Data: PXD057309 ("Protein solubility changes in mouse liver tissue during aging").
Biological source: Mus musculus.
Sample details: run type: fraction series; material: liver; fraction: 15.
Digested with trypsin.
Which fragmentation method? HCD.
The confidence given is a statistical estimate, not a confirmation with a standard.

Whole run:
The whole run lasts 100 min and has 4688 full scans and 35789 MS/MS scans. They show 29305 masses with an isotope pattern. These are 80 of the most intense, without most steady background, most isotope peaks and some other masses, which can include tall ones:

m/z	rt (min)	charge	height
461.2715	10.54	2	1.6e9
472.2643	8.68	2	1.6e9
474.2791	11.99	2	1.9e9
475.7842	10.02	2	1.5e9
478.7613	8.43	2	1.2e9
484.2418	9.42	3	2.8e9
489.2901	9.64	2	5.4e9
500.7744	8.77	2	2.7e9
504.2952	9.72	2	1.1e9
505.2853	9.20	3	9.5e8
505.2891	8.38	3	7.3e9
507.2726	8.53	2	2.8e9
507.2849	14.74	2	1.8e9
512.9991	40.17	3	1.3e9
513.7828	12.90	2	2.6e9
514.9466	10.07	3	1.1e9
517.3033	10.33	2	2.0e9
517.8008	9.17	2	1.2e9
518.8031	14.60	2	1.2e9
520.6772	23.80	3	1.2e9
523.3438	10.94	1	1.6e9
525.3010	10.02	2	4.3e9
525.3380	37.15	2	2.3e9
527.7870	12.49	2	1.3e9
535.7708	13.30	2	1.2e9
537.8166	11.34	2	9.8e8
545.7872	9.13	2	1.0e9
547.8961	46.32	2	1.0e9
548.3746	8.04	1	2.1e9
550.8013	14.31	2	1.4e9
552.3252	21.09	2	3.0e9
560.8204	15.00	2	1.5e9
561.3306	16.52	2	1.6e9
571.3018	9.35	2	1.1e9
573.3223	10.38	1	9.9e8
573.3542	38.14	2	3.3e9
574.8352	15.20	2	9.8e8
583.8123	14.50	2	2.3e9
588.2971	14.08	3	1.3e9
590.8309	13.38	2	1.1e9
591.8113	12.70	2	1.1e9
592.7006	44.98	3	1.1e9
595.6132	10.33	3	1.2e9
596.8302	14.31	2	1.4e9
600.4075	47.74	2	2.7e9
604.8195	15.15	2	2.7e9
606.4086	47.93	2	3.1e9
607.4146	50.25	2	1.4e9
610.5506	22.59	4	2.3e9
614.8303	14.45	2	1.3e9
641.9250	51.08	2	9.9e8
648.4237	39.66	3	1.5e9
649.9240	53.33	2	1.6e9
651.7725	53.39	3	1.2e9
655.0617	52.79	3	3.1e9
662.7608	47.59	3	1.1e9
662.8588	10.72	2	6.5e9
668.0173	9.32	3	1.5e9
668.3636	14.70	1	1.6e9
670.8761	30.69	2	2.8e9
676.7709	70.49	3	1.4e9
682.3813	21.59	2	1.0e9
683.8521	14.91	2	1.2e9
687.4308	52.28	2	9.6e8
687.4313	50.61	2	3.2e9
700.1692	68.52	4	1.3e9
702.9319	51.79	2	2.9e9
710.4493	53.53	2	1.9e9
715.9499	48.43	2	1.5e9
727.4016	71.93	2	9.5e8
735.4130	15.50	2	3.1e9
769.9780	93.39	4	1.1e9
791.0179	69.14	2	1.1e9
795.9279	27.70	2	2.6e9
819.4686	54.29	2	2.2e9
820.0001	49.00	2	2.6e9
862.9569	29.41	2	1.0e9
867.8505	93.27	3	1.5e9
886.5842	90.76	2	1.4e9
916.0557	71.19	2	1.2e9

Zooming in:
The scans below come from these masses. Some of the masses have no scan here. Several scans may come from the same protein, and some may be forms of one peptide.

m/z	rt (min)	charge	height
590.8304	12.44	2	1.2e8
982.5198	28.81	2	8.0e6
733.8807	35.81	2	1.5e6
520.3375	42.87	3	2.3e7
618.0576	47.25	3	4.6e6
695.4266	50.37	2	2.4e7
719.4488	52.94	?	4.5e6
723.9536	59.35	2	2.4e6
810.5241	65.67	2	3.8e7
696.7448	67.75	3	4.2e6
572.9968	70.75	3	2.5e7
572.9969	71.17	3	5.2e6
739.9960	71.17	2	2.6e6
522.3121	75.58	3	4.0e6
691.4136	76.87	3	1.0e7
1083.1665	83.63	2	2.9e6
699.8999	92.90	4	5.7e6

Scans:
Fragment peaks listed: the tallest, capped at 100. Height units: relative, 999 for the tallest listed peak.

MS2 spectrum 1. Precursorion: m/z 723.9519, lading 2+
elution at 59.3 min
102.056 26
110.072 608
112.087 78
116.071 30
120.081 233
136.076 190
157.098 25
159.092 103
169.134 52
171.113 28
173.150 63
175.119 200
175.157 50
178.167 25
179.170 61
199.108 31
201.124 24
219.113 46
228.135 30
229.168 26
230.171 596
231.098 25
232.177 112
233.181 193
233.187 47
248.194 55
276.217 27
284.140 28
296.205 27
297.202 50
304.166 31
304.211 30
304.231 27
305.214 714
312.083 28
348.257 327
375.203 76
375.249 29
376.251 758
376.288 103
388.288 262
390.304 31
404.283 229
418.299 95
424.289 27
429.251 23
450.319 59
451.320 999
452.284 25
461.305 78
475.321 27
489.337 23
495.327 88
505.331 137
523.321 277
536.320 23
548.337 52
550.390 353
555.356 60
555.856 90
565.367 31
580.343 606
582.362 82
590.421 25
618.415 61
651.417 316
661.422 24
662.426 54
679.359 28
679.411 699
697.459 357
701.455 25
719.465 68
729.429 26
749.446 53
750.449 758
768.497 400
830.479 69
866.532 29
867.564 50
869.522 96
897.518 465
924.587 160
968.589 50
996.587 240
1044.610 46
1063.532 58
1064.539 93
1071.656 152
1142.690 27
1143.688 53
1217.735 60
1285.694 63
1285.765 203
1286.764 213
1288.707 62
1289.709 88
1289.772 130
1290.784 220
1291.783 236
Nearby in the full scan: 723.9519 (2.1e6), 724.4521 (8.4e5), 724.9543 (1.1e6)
Ion assignments:
451.320 y1
550.390 y2
697.459 y3
768.497 y4
867.564 y5
924.587 y6
1071.656 y7
376.251 b1
523.321 b2
580.343 b3
679.411 b4
750.449 b5
897.518 b6
996.587 b7
348.257 a1
495.327 a2
651.417 a4
869.522 a6
968.589 a7
157.098 GV internal
171.113 VA internal
219.113 AF internal
228.135 GVA internal
304.166 FGV internal
375.203 FGVA internal
120.081 immonium F
305.214 whole tag
Candidate: [+304.2071]-AFGVAFVK[+304.2071] [99%]
Likely co-fragmented peptide: [+304.2071]-VTITFMK[+304.2071] [z=2] - b2 505.331, y2 582.362, b3 618.415, b4 719.465, y3 729.429, y4 830.479, b5 866.532, y6 1044.610

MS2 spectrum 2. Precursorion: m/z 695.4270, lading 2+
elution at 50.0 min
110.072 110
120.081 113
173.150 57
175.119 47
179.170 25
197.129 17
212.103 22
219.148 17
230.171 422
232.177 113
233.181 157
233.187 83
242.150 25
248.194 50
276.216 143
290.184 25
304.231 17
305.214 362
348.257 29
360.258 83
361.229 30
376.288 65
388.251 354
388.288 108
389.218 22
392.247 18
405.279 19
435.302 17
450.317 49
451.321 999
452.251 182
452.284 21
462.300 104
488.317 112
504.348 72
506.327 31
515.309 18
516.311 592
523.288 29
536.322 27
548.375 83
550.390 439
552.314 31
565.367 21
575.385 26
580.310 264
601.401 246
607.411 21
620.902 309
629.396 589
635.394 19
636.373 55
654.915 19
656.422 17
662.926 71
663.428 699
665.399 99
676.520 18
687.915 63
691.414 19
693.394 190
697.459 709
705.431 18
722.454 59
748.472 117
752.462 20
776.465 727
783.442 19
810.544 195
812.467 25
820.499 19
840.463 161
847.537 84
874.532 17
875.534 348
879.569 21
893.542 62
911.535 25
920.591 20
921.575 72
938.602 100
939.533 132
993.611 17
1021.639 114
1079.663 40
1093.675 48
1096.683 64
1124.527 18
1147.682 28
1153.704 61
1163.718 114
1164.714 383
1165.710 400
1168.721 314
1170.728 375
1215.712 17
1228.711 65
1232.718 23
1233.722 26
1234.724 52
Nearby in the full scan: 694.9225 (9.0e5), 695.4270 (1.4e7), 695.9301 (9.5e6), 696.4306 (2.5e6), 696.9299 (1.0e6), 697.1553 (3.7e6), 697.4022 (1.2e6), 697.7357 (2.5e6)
Ion assignments:
451.321 y1
550.390 y2
607.411 y3
392.247 b1
523.288 b2
636.373 b3
783.442 b4
840.463 b5
939.533 b6
812.467 a5
911.535 a6
120.081 immonium F
305.214 whole tag
Candidate: [+304.2071]-SMIFGVK[+304.2071] [70%] or [+304.2071]-M[+15.9949]GALFVK[+304.2071] [5%]

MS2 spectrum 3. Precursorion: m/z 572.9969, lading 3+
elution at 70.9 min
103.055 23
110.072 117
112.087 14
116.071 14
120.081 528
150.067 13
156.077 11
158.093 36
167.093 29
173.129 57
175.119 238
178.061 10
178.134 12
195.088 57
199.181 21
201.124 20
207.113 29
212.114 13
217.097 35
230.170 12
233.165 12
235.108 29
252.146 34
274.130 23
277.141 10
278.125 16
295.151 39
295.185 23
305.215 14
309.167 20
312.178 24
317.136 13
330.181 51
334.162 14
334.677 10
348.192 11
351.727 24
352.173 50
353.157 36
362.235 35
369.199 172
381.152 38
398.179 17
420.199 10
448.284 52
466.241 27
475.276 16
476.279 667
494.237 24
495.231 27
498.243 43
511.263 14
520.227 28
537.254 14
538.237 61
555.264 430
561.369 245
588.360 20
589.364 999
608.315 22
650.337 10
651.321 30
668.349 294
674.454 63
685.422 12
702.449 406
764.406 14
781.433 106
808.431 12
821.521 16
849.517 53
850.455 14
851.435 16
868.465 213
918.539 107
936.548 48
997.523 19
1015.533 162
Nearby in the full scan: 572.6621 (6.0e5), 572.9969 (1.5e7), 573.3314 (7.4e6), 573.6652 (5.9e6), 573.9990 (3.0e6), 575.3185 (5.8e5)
Ion assignments:
175.119 y1
312.178 y2
369.199 y3
498.243 y4
555.264 y5
668.349 y6
334.677 y6^2+
781.433 y7
868.465 y8
1015.533 y9
362.235 b1
476.279 b2
589.364 b3
702.449 b4
849.517 b5
936.548 b6
158.093 y1-17
295.151 y2-17
352.173 y3-17
537.254 y5-18
538.237 y5-17
650.337 y6-18
651.321 y6-17
764.406 y7-17
850.455 y8-18
851.435 y8-17
997.523 y9-18
685.422 b4-17
918.539 b6-18
448.284 a2
561.369 a3
674.454 a4
821.521 a5
167.093 GH-28 internal
173.129 SL-28 internal
195.088 GH internal
201.124 SL internal
207.113 FS-28 internal
217.097 FS-18 internal
235.108 FS internal
330.181 LFS-18 internal
348.192 LFS internal
381.152 GEGH internal
110.072 immonium H
112.087 immonium R-17
120.081 immonium F
305.215 whole tag
Candidate: [+304.2071]-GNLLFSLIGEGHR [99%]

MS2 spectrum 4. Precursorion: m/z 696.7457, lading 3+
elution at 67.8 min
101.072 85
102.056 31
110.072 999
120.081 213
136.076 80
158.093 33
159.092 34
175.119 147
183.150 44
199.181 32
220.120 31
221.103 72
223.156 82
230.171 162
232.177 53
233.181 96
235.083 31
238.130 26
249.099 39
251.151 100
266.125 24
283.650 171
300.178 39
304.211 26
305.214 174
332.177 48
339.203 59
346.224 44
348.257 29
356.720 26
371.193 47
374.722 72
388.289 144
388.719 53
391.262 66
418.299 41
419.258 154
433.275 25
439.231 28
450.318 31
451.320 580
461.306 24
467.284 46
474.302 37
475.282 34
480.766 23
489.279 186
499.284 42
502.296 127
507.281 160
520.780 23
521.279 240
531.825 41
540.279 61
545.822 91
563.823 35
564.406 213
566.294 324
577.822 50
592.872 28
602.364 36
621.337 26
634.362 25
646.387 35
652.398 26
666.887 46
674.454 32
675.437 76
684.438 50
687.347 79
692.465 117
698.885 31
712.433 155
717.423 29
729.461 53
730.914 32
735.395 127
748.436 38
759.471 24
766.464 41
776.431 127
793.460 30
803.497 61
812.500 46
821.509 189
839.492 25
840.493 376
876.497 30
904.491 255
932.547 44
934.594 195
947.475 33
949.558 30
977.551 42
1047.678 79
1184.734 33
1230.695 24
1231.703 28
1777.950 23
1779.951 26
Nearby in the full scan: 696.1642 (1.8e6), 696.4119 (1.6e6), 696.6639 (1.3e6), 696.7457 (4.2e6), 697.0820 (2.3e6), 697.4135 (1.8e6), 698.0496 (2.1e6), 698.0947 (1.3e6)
Ion assignments:
451.320 y1
564.406 y2
692.465 y3
821.509 y4
934.594 y5
1047.678 y6
1184.734 y7
592.872 y7^2+
419.258 b1
566.294 b2
776.431 b4
904.491 b5
521.279 b6^2+
577.822 b7^2+
634.362 b8^2+
698.885 b9^2+
674.454 y3-18
675.437 y3-17
803.497 y4-18
502.296 b2-64
712.433 b4-64
840.493 b5-64
977.551 b6-64
391.262 a1
748.436 a4
876.497 a5
223.156 HL-28 internal
238.130 QH-28 internal
251.151 HL internal
266.125 QH internal
339.203 PLQ internal
371.193 LEQ internal
101.072 immonium Q
102.056 immonium E
110.072 immonium H
305.214 whole tag
Candidate: [+304.2071]-NM[+15.9949]PLQHLLEQIK[+304.2071] [99%]

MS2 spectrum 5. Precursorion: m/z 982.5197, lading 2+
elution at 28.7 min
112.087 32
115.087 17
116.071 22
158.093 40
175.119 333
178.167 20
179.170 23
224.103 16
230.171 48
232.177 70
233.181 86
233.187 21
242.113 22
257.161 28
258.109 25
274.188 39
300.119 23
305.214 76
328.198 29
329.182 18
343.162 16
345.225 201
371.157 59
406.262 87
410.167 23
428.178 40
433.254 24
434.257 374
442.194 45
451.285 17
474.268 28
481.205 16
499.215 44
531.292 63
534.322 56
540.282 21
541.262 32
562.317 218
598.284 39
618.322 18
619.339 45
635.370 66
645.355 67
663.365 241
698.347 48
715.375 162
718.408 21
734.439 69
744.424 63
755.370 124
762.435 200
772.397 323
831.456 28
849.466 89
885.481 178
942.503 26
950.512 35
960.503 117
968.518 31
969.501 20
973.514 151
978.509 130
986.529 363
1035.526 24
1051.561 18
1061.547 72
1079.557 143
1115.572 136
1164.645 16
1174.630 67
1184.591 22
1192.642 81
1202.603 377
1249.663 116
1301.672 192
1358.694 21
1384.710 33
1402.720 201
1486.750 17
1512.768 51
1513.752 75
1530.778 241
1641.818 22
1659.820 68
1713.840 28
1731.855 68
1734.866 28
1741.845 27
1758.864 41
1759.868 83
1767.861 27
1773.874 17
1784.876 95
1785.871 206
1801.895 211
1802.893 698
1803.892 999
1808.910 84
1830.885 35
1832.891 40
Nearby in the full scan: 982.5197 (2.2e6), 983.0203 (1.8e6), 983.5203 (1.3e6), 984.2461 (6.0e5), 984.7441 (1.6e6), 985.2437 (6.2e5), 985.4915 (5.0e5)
Ion assignments:
175.119 y1
274.188 y2
345.225 y3
474.268 y4
531.292 y5
618.322 y6
715.375 y7
772.397 y8
885.481 y9
986.529 y10
1115.572 y11
1202.603 y12
1301.672 y13
1402.720 y14
1530.778 y15
434.257 b1
562.317 b2
663.365 b3
762.435 b4
849.466 b5
978.509 b6
1079.557 b7
1192.642 b8
1249.663 b9
158.093 y1-17
257.161 y2-17
328.198 y3-17
698.347 y7-17
755.370 y8-17
968.518 y10-18
969.501 y10-17
1184.591 y12-18
1384.710 y14-18
1512.768 y15-18
1513.752 y15-17
645.355 b3-18
744.424 b4-18
831.456 b5-18
960.503 b6-18
1061.547 b7-18
1174.630 b8-18
406.262 a1
534.322 a2
635.370 a3
734.439 a4
950.512 a6
1051.561 a7
1164.645 a8
973.514 precursor-18^2+
224.103 GPS-18 internal
242.113 GPS internal
258.109 GEA internal
329.182 QTV internal
371.157 PSGE internal
442.194 PSGEA internal
541.262 PSGEAV internal
112.087 immonium R-17
305.214 whole tag
Candidate: [+304.2071]-EQTVSETLGPSGEAVR [99%]

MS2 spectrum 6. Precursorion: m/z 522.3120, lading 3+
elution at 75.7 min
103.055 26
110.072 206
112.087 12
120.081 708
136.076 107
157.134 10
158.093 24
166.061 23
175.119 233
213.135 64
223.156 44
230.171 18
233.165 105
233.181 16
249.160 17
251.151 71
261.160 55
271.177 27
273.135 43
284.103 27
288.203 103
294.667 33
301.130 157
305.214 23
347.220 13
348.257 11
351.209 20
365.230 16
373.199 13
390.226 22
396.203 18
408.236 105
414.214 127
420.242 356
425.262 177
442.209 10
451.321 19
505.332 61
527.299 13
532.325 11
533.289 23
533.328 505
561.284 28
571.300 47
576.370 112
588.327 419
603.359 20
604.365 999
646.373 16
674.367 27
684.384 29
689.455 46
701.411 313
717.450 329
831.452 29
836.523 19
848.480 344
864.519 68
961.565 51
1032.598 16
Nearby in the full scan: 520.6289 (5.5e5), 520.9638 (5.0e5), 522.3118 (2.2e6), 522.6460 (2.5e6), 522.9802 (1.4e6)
Ion assignments:
175.119 y1
288.203 y2
425.262 y3
213.135 y3^2+
588.327 y4
294.667 y4^2+
701.411 y5
351.209 y5^2+
848.480 y6
961.565 y7
1032.598 y8
420.242 b1
533.328 b2
604.365 b3
717.450 b4
864.519 b5
158.093 y1-17
271.177 y2-17
408.236 y3-17
571.300 y4-17
684.384 y5-17
831.452 y6-17
505.332 a2
576.370 a3
689.455 a4
836.523 a5
223.156 HL-28 internal
233.165 IF-28 internal
251.151 HL internal
261.160 IF internal
273.135 YH-28 internal
301.130 YH internal
414.214 LYH internal
527.299 LYHL internal
561.284 FLYH internal
110.072 immonium H
112.087 immonium R-17
120.081 immonium F
136.076 immonium Y
305.214 whole tag
Candidate: [+304.2071]-DLAIFLYHLR [99%]

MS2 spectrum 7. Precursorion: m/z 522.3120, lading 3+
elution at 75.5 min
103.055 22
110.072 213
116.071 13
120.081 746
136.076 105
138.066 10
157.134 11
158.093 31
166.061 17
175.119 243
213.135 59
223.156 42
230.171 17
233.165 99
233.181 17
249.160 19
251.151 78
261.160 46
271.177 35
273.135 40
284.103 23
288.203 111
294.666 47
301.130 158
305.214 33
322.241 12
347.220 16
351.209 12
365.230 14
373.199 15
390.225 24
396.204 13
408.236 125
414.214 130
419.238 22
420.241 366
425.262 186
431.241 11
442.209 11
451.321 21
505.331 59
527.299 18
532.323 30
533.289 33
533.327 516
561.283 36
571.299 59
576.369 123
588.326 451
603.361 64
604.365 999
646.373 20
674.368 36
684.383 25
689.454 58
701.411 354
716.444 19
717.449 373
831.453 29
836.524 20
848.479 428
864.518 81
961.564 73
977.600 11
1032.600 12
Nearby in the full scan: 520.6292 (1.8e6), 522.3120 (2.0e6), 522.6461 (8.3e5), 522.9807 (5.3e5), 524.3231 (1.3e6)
Same precursor as scan 6 and at about the same time. The peaks in common include that scan's y3^2+, y4, y4^2+, y5, y5^2+, y6, y7 and y8.
Ion assignments:
175.119 y1
288.203 y2
425.262 y3
213.135 y3^2+
588.326 y4
294.666 y4^2+
701.411 y5
351.209 y5^2+
848.479 y6
961.564 y7
1032.600 y8
420.241 b1
533.327 b2
604.365 b3
717.449 b4
864.518 b5
977.600 b6
158.093 y1-17
271.177 y2-17
408.236 y3-17
571.299 y4-17
684.383 y5-17
831.453 y6-17
505.331 a2
576.369 a3
689.454 a4
836.524 a5
223.156 HL-28 internal
233.165 IF-28 internal
251.151 HL internal
261.160 IF internal
273.135 YH-28 internal
301.130 YH internal
414.214 LYH internal
527.299 LYHL internal
561.283 FLYH internal
110.072 immonium H
120.081 immonium F
136.076 immonium Y
305.214 whole tag
Candidate: [+304.2071]-DLAIFLYHLR [99%]

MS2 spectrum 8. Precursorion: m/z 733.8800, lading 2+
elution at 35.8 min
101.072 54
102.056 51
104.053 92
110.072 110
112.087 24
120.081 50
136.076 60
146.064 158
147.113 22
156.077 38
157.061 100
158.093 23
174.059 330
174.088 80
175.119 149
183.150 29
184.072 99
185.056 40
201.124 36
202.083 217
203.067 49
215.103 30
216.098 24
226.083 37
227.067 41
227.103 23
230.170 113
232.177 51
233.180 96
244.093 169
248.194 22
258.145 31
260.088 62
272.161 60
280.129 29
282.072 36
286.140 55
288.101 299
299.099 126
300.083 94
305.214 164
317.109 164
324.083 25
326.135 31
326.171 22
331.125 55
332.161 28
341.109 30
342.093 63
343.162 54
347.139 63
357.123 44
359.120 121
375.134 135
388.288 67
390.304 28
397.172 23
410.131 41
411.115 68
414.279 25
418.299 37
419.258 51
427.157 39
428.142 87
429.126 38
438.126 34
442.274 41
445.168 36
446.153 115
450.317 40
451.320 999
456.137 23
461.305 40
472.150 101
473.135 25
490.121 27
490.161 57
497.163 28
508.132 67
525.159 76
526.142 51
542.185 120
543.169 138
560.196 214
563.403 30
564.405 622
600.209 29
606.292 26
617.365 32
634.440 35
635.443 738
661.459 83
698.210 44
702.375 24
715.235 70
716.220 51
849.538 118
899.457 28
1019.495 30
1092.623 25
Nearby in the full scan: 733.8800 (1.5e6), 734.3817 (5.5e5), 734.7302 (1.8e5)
Ion assignments:
451.320 y1
564.405 y2
635.443 y3
849.538 y5
1092.623 y7
174.059 b1
288.101 b2
375.134 b3
490.161 b4
357.123 b3-18
472.150 b4-18
473.135 b4-17
600.209 b5-18
715.235 b6-18
716.220 b6-17
146.064 a1
347.139 a3
174.088 NS-28 internal
184.072 NS-18 internal
185.056 SD-18 internal
202.083 NS internal
203.067 SD internal
215.103 DV internal
216.098 DQ-28 internal
244.093 DQ internal
286.140 DVA internal
299.099 NSD-18 internal
317.109 NSD internal
331.125 SDQ internal
343.162 QDV internal
359.120 DQD internal
445.168 NSDQ internal
446.153 SDQD internal
101.072 immonium Q
104.053 immonium M
305.214 whole tag
Candidate: [+42.0106]-MNSDQDVALK[+304.2071] [99%]

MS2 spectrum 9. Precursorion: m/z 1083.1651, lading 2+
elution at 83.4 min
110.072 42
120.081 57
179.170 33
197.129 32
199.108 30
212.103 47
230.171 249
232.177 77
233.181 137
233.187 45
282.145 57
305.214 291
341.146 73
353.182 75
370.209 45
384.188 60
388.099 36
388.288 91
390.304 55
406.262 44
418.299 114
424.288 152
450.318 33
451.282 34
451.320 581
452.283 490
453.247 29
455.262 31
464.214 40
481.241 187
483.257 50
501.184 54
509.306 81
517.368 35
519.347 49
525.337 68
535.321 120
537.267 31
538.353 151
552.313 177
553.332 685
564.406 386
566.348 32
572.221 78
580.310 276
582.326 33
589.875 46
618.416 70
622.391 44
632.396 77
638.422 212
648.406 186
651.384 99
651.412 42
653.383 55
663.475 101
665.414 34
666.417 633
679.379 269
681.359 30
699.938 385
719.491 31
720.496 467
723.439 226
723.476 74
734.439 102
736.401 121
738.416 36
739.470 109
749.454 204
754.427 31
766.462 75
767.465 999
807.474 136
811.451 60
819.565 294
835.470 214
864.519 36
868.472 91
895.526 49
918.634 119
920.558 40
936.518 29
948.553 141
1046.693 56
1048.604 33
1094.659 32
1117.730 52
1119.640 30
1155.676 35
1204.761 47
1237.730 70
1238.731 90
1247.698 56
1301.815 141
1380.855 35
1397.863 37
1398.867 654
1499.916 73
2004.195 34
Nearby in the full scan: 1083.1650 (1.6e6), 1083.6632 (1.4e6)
Ion assignments:
451.320 y1
564.406 y2
663.475 y3
720.496 y4
819.565 y5
918.634 y6
1046.693 y7
1117.730 y8
1204.761 y9
1301.815 y10
651.412 y10^2+
1398.867 y11
699.938 y11^2+
1499.916 y12
452.283 b1
553.332 b2
666.417 b3
767.465 b4
864.519 b5
1048.604 b7
1119.640 b8
1247.698 b9
1380.855 y11-18
535.321 b2-18
648.406 b3-18
749.454 b4-18
424.288 a1
525.337 a2
638.422 a3
739.470 a4
199.108 TP internal
282.145 PPS internal
353.182 PPSA internal
384.188 PSAQ internal
481.241 PPSAQ internal
483.257 PSAQV internal
580.310 PPSAQV internal
582.326 PSAQVV internal
120.081 immonium F
305.214 whole tag
Candidate: [+304.2071]-FTITPPSAQVVGVLK[+304.2071] [99%]

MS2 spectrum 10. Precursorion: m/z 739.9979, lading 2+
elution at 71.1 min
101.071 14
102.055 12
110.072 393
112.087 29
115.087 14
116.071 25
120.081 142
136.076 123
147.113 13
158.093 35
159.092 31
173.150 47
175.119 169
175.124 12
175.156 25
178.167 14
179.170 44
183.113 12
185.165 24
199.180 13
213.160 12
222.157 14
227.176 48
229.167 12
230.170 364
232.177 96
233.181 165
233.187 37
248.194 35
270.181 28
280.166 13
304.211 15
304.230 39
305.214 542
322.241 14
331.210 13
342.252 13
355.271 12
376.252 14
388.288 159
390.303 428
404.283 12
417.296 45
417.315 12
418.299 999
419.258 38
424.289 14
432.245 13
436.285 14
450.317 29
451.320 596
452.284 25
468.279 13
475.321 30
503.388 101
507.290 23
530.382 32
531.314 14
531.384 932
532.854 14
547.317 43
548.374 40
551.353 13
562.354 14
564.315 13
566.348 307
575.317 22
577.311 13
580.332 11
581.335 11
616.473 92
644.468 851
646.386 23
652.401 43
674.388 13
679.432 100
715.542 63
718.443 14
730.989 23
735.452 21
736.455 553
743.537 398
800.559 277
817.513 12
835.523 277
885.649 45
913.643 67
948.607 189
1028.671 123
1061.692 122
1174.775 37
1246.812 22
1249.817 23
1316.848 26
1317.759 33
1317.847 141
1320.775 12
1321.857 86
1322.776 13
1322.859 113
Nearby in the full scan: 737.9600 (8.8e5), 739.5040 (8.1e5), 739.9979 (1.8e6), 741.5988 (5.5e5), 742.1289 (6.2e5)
Ion assignments:
451.320 y1
566.348 y2
679.432 y3
736.455 y4
835.523 y5
948.607 y6
1061.692 y7
418.299 b1
531.384 b2
644.468 b3
743.537 b4
800.559 b5
913.643 b6
1028.671 b7
718.443 y4-18
817.513 y5-18
390.303 a1
503.388 a2
616.473 a3
715.542 a4
885.649 a6
730.989 precursor-18^2+
185.165 LV-28 internal
199.180 LL-28 internal
213.160 LV internal
227.176 LL internal
270.181 LVG internal
305.214 whole tag
Candidate: [+304.2071]-LLLVGIDK[+304.2071] [99%]

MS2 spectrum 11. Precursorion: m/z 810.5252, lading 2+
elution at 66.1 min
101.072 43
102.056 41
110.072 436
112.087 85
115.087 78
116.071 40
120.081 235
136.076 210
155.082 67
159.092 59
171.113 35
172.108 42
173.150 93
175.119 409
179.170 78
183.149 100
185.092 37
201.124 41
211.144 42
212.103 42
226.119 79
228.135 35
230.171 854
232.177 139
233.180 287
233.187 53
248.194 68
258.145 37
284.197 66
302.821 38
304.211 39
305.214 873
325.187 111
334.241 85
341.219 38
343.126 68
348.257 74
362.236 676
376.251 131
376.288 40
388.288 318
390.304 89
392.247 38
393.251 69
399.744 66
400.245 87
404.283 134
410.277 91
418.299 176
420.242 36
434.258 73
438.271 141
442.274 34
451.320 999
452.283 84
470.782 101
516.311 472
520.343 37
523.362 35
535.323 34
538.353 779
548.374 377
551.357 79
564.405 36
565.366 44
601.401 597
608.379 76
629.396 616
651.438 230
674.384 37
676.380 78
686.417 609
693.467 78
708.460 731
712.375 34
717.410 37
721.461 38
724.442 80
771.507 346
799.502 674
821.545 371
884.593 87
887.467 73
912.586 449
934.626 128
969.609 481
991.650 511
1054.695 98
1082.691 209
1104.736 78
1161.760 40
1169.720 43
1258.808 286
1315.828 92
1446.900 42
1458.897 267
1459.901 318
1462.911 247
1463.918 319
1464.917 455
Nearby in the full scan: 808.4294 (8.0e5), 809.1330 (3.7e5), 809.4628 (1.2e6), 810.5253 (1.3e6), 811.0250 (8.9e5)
Ion assignments:
451.320 y1
538.353 y2
651.438 y3
708.460 y4
821.545 y5
934.626 y6
991.650 y7
1104.736 y8
1161.760 y9
1258.808 y10
362.236 b1
516.311 b3
629.396 b4
686.417 b5
799.502 b6
912.586 b7
969.609 b8
1082.691 b9
1169.720 b10
520.343 y2-18
334.241 a1
601.401 a4
771.507 a6
884.593 a7
1054.695 a9
155.082 PG internal
171.113 GI internal
201.124 IS internal
228.135 GIG internal
258.145 GIS internal
284.197 IGL internal
325.187 PGIG internal
341.219 GIGL internal
438.271 PGIGL internal
551.357 PGIGLL internal
305.214 whole tag
Candidate: [+304.2071]-GPGIGLLGISK[+304.2071] [99%]

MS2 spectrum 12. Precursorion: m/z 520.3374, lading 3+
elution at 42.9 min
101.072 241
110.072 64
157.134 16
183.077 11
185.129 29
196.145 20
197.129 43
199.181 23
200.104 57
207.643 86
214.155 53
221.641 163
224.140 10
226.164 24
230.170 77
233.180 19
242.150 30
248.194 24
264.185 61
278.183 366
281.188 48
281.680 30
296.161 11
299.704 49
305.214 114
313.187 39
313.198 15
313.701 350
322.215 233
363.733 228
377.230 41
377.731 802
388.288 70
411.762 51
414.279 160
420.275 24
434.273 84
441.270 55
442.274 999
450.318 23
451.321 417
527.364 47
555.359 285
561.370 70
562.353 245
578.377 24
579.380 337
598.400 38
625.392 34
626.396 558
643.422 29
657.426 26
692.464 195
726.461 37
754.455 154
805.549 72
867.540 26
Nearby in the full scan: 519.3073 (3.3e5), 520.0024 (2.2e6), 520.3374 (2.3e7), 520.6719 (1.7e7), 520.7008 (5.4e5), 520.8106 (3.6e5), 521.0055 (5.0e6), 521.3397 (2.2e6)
Ion assignments:
451.321 y1
226.164 y1^2+
579.380 y2
692.464 y3
805.549 y4
442.274 b1
221.641 b1^2+
555.359 b2
278.183 b2^2+
626.396 b3
313.701 b3^2+
754.455 b4
377.731 b4^2+
867.540 b5
434.273 b5^2+
561.370 y2-18
562.353 y2-17
281.680 y2-17^2+
414.279 a1
527.364 a2
598.400 a3
726.461 a4
157.134 LA-28 internal
185.129 LA internal
200.104 AQ internal
214.155 QL-28 internal
242.150 QL internal
313.187 LAQ internal
101.072 immonium Q
110.072 immonium H
305.214 whole tag
Candidate: [+304.2071]-HLAQLLQK[+304.2071] [99%]

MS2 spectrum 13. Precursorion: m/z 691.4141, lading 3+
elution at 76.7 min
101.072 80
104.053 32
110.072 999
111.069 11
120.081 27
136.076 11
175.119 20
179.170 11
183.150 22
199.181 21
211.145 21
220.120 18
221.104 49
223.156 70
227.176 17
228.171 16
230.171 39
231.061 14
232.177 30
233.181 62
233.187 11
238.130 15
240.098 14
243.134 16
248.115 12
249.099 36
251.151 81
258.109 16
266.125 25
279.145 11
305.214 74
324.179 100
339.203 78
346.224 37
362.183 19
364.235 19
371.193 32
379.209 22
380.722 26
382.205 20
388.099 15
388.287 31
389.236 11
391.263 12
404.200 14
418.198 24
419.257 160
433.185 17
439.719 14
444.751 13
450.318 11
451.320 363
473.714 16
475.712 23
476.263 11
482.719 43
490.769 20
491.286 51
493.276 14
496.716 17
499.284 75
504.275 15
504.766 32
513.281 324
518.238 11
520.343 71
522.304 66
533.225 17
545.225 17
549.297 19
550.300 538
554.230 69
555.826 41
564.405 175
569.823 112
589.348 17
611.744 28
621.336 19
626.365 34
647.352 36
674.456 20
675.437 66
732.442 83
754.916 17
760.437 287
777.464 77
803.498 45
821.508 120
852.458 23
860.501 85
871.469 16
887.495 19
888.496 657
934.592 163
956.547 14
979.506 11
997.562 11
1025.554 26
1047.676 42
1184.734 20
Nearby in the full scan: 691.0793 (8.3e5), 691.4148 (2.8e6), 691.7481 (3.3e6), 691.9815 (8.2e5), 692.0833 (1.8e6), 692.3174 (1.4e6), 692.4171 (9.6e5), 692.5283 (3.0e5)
Compared with scan 4, the neutral mass is about 15.99 Da lighter. The peaks in common include scan 4's b1, y1, y2, y4, y5, y6 and y7. Moved by the same mass, divided by the ion's charge: that scan's b2 to 550.300, b4 to 760.437, b5 to 888.496, b6^2+ to 513.281, b7^2+ to 569.823.
Ion assignments:
451.320 y1
564.405 y2
821.508 y4
934.592 y5
1047.676 y6
1184.734 y7
419.257 b1
550.300 b2
647.352 b3
760.437 b4
888.496 b5
1025.554 b6
513.281 b6^2+
569.823 b7^2+
626.365 b8^2+
754.916 b10^2+
674.456 y3-18
675.437 y3-17
803.498 y4-18
871.469 b5-17
504.275 b6-18^2+
504.766 b6-17^2+
391.263 a1
522.304 a2
732.442 a4
860.501 a5
997.562 a6
183.150 PL-28 internal
199.181 LL-28 internal
211.145 PL internal
223.156 HL-28 internal
227.176 LL internal
238.130 QH-28 internal
240.098 EQ-18 internal
243.134 LE internal
251.151 HL internal
258.109 EQ internal
266.125 QH internal
339.203 PLQ internal
364.235 HLL internal
371.193 LEQ internal
379.209 LQH internal
476.263 PLQH internal
493.276 HLLE internal
589.348 PLQHL internal
101.072 immonium Q
104.053 immonium M
110.072 immonium H
305.214 whole tag
Candidate: [+304.2071]-NMPLQHLLEQIK[+304.2071] [99%]

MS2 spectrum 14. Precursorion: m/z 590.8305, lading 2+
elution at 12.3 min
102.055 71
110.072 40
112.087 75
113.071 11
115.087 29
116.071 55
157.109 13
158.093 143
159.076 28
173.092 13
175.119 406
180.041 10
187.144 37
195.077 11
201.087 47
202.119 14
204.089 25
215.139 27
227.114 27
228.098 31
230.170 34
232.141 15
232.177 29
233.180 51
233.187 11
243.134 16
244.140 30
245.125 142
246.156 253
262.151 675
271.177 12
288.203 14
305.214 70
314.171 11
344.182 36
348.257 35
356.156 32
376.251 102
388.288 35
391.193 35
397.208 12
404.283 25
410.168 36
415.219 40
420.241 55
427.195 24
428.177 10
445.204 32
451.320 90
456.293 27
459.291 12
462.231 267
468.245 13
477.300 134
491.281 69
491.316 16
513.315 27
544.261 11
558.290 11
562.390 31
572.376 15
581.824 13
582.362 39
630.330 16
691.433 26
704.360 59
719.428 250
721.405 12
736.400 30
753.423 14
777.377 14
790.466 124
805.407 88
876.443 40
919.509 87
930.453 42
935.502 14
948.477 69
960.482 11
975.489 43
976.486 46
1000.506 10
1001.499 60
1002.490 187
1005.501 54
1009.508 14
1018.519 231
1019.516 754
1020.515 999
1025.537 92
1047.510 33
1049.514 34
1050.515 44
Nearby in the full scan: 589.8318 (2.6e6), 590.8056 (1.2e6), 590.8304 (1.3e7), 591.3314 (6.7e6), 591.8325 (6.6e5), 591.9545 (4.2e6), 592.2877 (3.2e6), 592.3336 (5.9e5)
Ion assignments:
175.119 y1
262.151 y2
391.193 y3
462.231 y4
704.360 y6
805.407 y7
376.251 b1
477.300 b2
719.428 b4
790.466 b5
919.509 b6
157.109 y1-18
158.093 y1-17
244.140 y2-18
245.125 y2-17
445.204 y4-17
459.291 b2-18
572.376 b3-18
348.257 a1
562.390 a3
691.433 a4
581.824 precursor-18^2+
314.171 LEA internal
344.182 TLE internal
415.219 TLEA internal
102.055 immonium E
112.087 immonium R-17
305.214 whole tag
Candidate: [+304.2071]-ATLEAESR [99%]

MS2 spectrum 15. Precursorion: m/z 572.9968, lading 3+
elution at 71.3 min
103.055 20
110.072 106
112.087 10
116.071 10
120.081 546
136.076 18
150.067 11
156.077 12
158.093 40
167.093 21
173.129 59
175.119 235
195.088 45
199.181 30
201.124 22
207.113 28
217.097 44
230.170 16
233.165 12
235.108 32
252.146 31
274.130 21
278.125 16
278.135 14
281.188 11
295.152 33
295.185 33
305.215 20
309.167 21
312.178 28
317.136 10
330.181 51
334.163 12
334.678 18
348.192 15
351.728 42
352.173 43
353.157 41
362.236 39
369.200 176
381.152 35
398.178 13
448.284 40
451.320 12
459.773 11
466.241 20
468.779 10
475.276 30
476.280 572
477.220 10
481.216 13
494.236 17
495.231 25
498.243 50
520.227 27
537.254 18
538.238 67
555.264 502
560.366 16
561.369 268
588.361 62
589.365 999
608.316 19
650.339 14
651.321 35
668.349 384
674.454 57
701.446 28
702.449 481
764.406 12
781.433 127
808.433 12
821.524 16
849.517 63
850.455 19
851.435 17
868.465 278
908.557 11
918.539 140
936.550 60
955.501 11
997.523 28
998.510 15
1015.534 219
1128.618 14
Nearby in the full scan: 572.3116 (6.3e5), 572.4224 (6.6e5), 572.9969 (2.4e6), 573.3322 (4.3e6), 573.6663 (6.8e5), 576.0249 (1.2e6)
The same precursor as scan 3 and at about the same time. Recurring here: scan 3's y3, y4, y5, y6, y6^2+, y7, y8 and y9.
Ion assignments:
175.119 y1
312.178 y2
369.200 y3
498.243 y4
555.264 y5
278.135 y5^2+
668.349 y6
334.678 y6^2+
781.433 y7
868.465 y8
1015.534 y9
1128.618 y10
362.236 b1
476.280 b2
589.365 b3
702.449 b4
849.517 b5
936.550 b6
158.093 y1-17
295.152 y2-17
352.173 y3-17
481.216 y4-17
537.254 y5-18
538.238 y5-17
650.339 y6-18
651.321 y6-17
764.406 y7-17
850.455 y8-18
851.435 y8-17
997.523 y9-18
998.510 y9-17
918.539 b6-18
448.284 a2
561.369 a3
674.454 a4
821.524 a5
908.557 a6
167.093 GH-28 internal
173.129 SL-28 internal
195.088 GH internal
201.124 SL internal
207.113 FS-28 internal
217.097 FS-18 internal
235.108 FS internal
330.181 LFS-18 internal
348.192 LFS internal
381.152 GEGH internal
110.072 immonium H
112.087 immonium R-17
120.081 immonium F
305.215 whole tag
Candidate: [+304.2071]-GNLLFSLIGEGHR [99%]

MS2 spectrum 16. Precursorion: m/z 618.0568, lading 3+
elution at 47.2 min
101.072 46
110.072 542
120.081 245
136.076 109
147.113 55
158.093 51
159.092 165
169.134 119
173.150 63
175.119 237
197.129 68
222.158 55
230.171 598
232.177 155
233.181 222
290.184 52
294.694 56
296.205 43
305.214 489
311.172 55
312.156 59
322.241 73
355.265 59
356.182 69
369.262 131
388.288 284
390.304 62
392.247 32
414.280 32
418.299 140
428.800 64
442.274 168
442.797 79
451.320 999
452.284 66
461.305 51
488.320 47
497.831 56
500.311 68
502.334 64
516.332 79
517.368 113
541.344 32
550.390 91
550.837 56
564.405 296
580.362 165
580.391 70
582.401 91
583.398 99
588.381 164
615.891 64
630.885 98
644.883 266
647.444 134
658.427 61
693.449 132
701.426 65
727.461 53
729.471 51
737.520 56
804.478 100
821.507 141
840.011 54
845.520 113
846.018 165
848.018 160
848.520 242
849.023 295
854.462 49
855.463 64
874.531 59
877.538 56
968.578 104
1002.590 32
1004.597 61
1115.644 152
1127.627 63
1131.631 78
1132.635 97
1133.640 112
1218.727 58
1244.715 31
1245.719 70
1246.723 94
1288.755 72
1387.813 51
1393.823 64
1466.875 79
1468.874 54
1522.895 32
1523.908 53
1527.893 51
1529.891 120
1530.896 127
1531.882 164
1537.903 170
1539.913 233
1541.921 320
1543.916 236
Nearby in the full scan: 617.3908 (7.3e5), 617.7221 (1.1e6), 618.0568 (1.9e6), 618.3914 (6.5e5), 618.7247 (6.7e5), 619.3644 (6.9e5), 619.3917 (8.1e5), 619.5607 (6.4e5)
Ion assignments:
451.320 y1
564.405 y2
693.449 y3
821.507 y4
968.578 y5
1115.644 y6
737.520 b1
369.262 b1^2+
442.797 b2^2+
516.332 b3^2+
580.362 b4^2+
1288.755 b5
644.883 b5^2+
701.426 b6^2+
804.478 y4-17
101.072 immonium Q
120.081 immonium F
305.214 whole tag
Candidate: [+304.2071]-K[+304.2071]FFQEIK[+304.2071] [99%]

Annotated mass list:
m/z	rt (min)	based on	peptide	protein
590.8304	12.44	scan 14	[+304.2071]-ATLEAESR	Dsp
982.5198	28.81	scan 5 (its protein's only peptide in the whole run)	[+304.2071]-EQTVSETLGPSGEAVR	Fam83h (rests on one peptide)
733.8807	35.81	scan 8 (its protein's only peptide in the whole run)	[+42.0106]-MNSDQDVALK[+304.2071]	Usp6nl (rests on one peptide)
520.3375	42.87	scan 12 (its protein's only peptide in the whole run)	[+304.2071]-HLAQLLQK[+304.2071]	Ghdc (rests on one peptide)
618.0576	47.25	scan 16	[+304.2071]-K[+304.2071]FFQEIK[+304.2071]	Ubxn6
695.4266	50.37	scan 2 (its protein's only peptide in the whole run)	[+304.2071]-SMIFGVK[+304.2071] (uncertain)	Ksr1, if the peptide is right (rests on one peptide)
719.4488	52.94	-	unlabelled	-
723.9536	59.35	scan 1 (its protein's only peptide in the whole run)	[+304.2071]-AFGVAFVK[+304.2071]	Dock5 (rests on one peptide)
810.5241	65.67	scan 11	[+304.2071]-GPGIGLLGISK[+304.2071]	Acot1 (or a close relative)
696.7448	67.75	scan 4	[+304.2071]-NM[+15.9949]PLQHLLEQIK[+304.2071]	Dsp
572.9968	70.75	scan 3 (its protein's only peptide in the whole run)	[+304.2071]-GNLLFSLIGEGHR	Nhlrc2 (rests on one peptide)
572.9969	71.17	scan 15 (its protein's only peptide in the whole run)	[+304.2071]-GNLLFSLIGEGHR	Nhlrc2 (rests on one peptide)
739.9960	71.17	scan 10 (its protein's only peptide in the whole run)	[+304.2071]-LLLVGIDK[+304.2071]	Ap4b1 (rests on one peptide)
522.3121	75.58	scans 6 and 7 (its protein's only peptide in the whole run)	[+304.2071]-DLAIFLYHLR	Slc12a4 (rests on one peptide)
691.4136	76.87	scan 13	[+304.2071]-NMPLQHLLEQIK[+304.2071]	Dsp
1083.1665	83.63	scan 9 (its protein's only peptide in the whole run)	[+304.2071]-FTITPPSAQVVGVLK[+304.2071]	Capza1 (rests on one peptide)
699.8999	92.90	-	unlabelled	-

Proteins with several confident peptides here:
- Scans 4, 13 and 14: 2 peptides of Desmoplakin (Dsp, E9Q557). These scans cover residues 420-431 and 1853-1860 of its 2883 residues.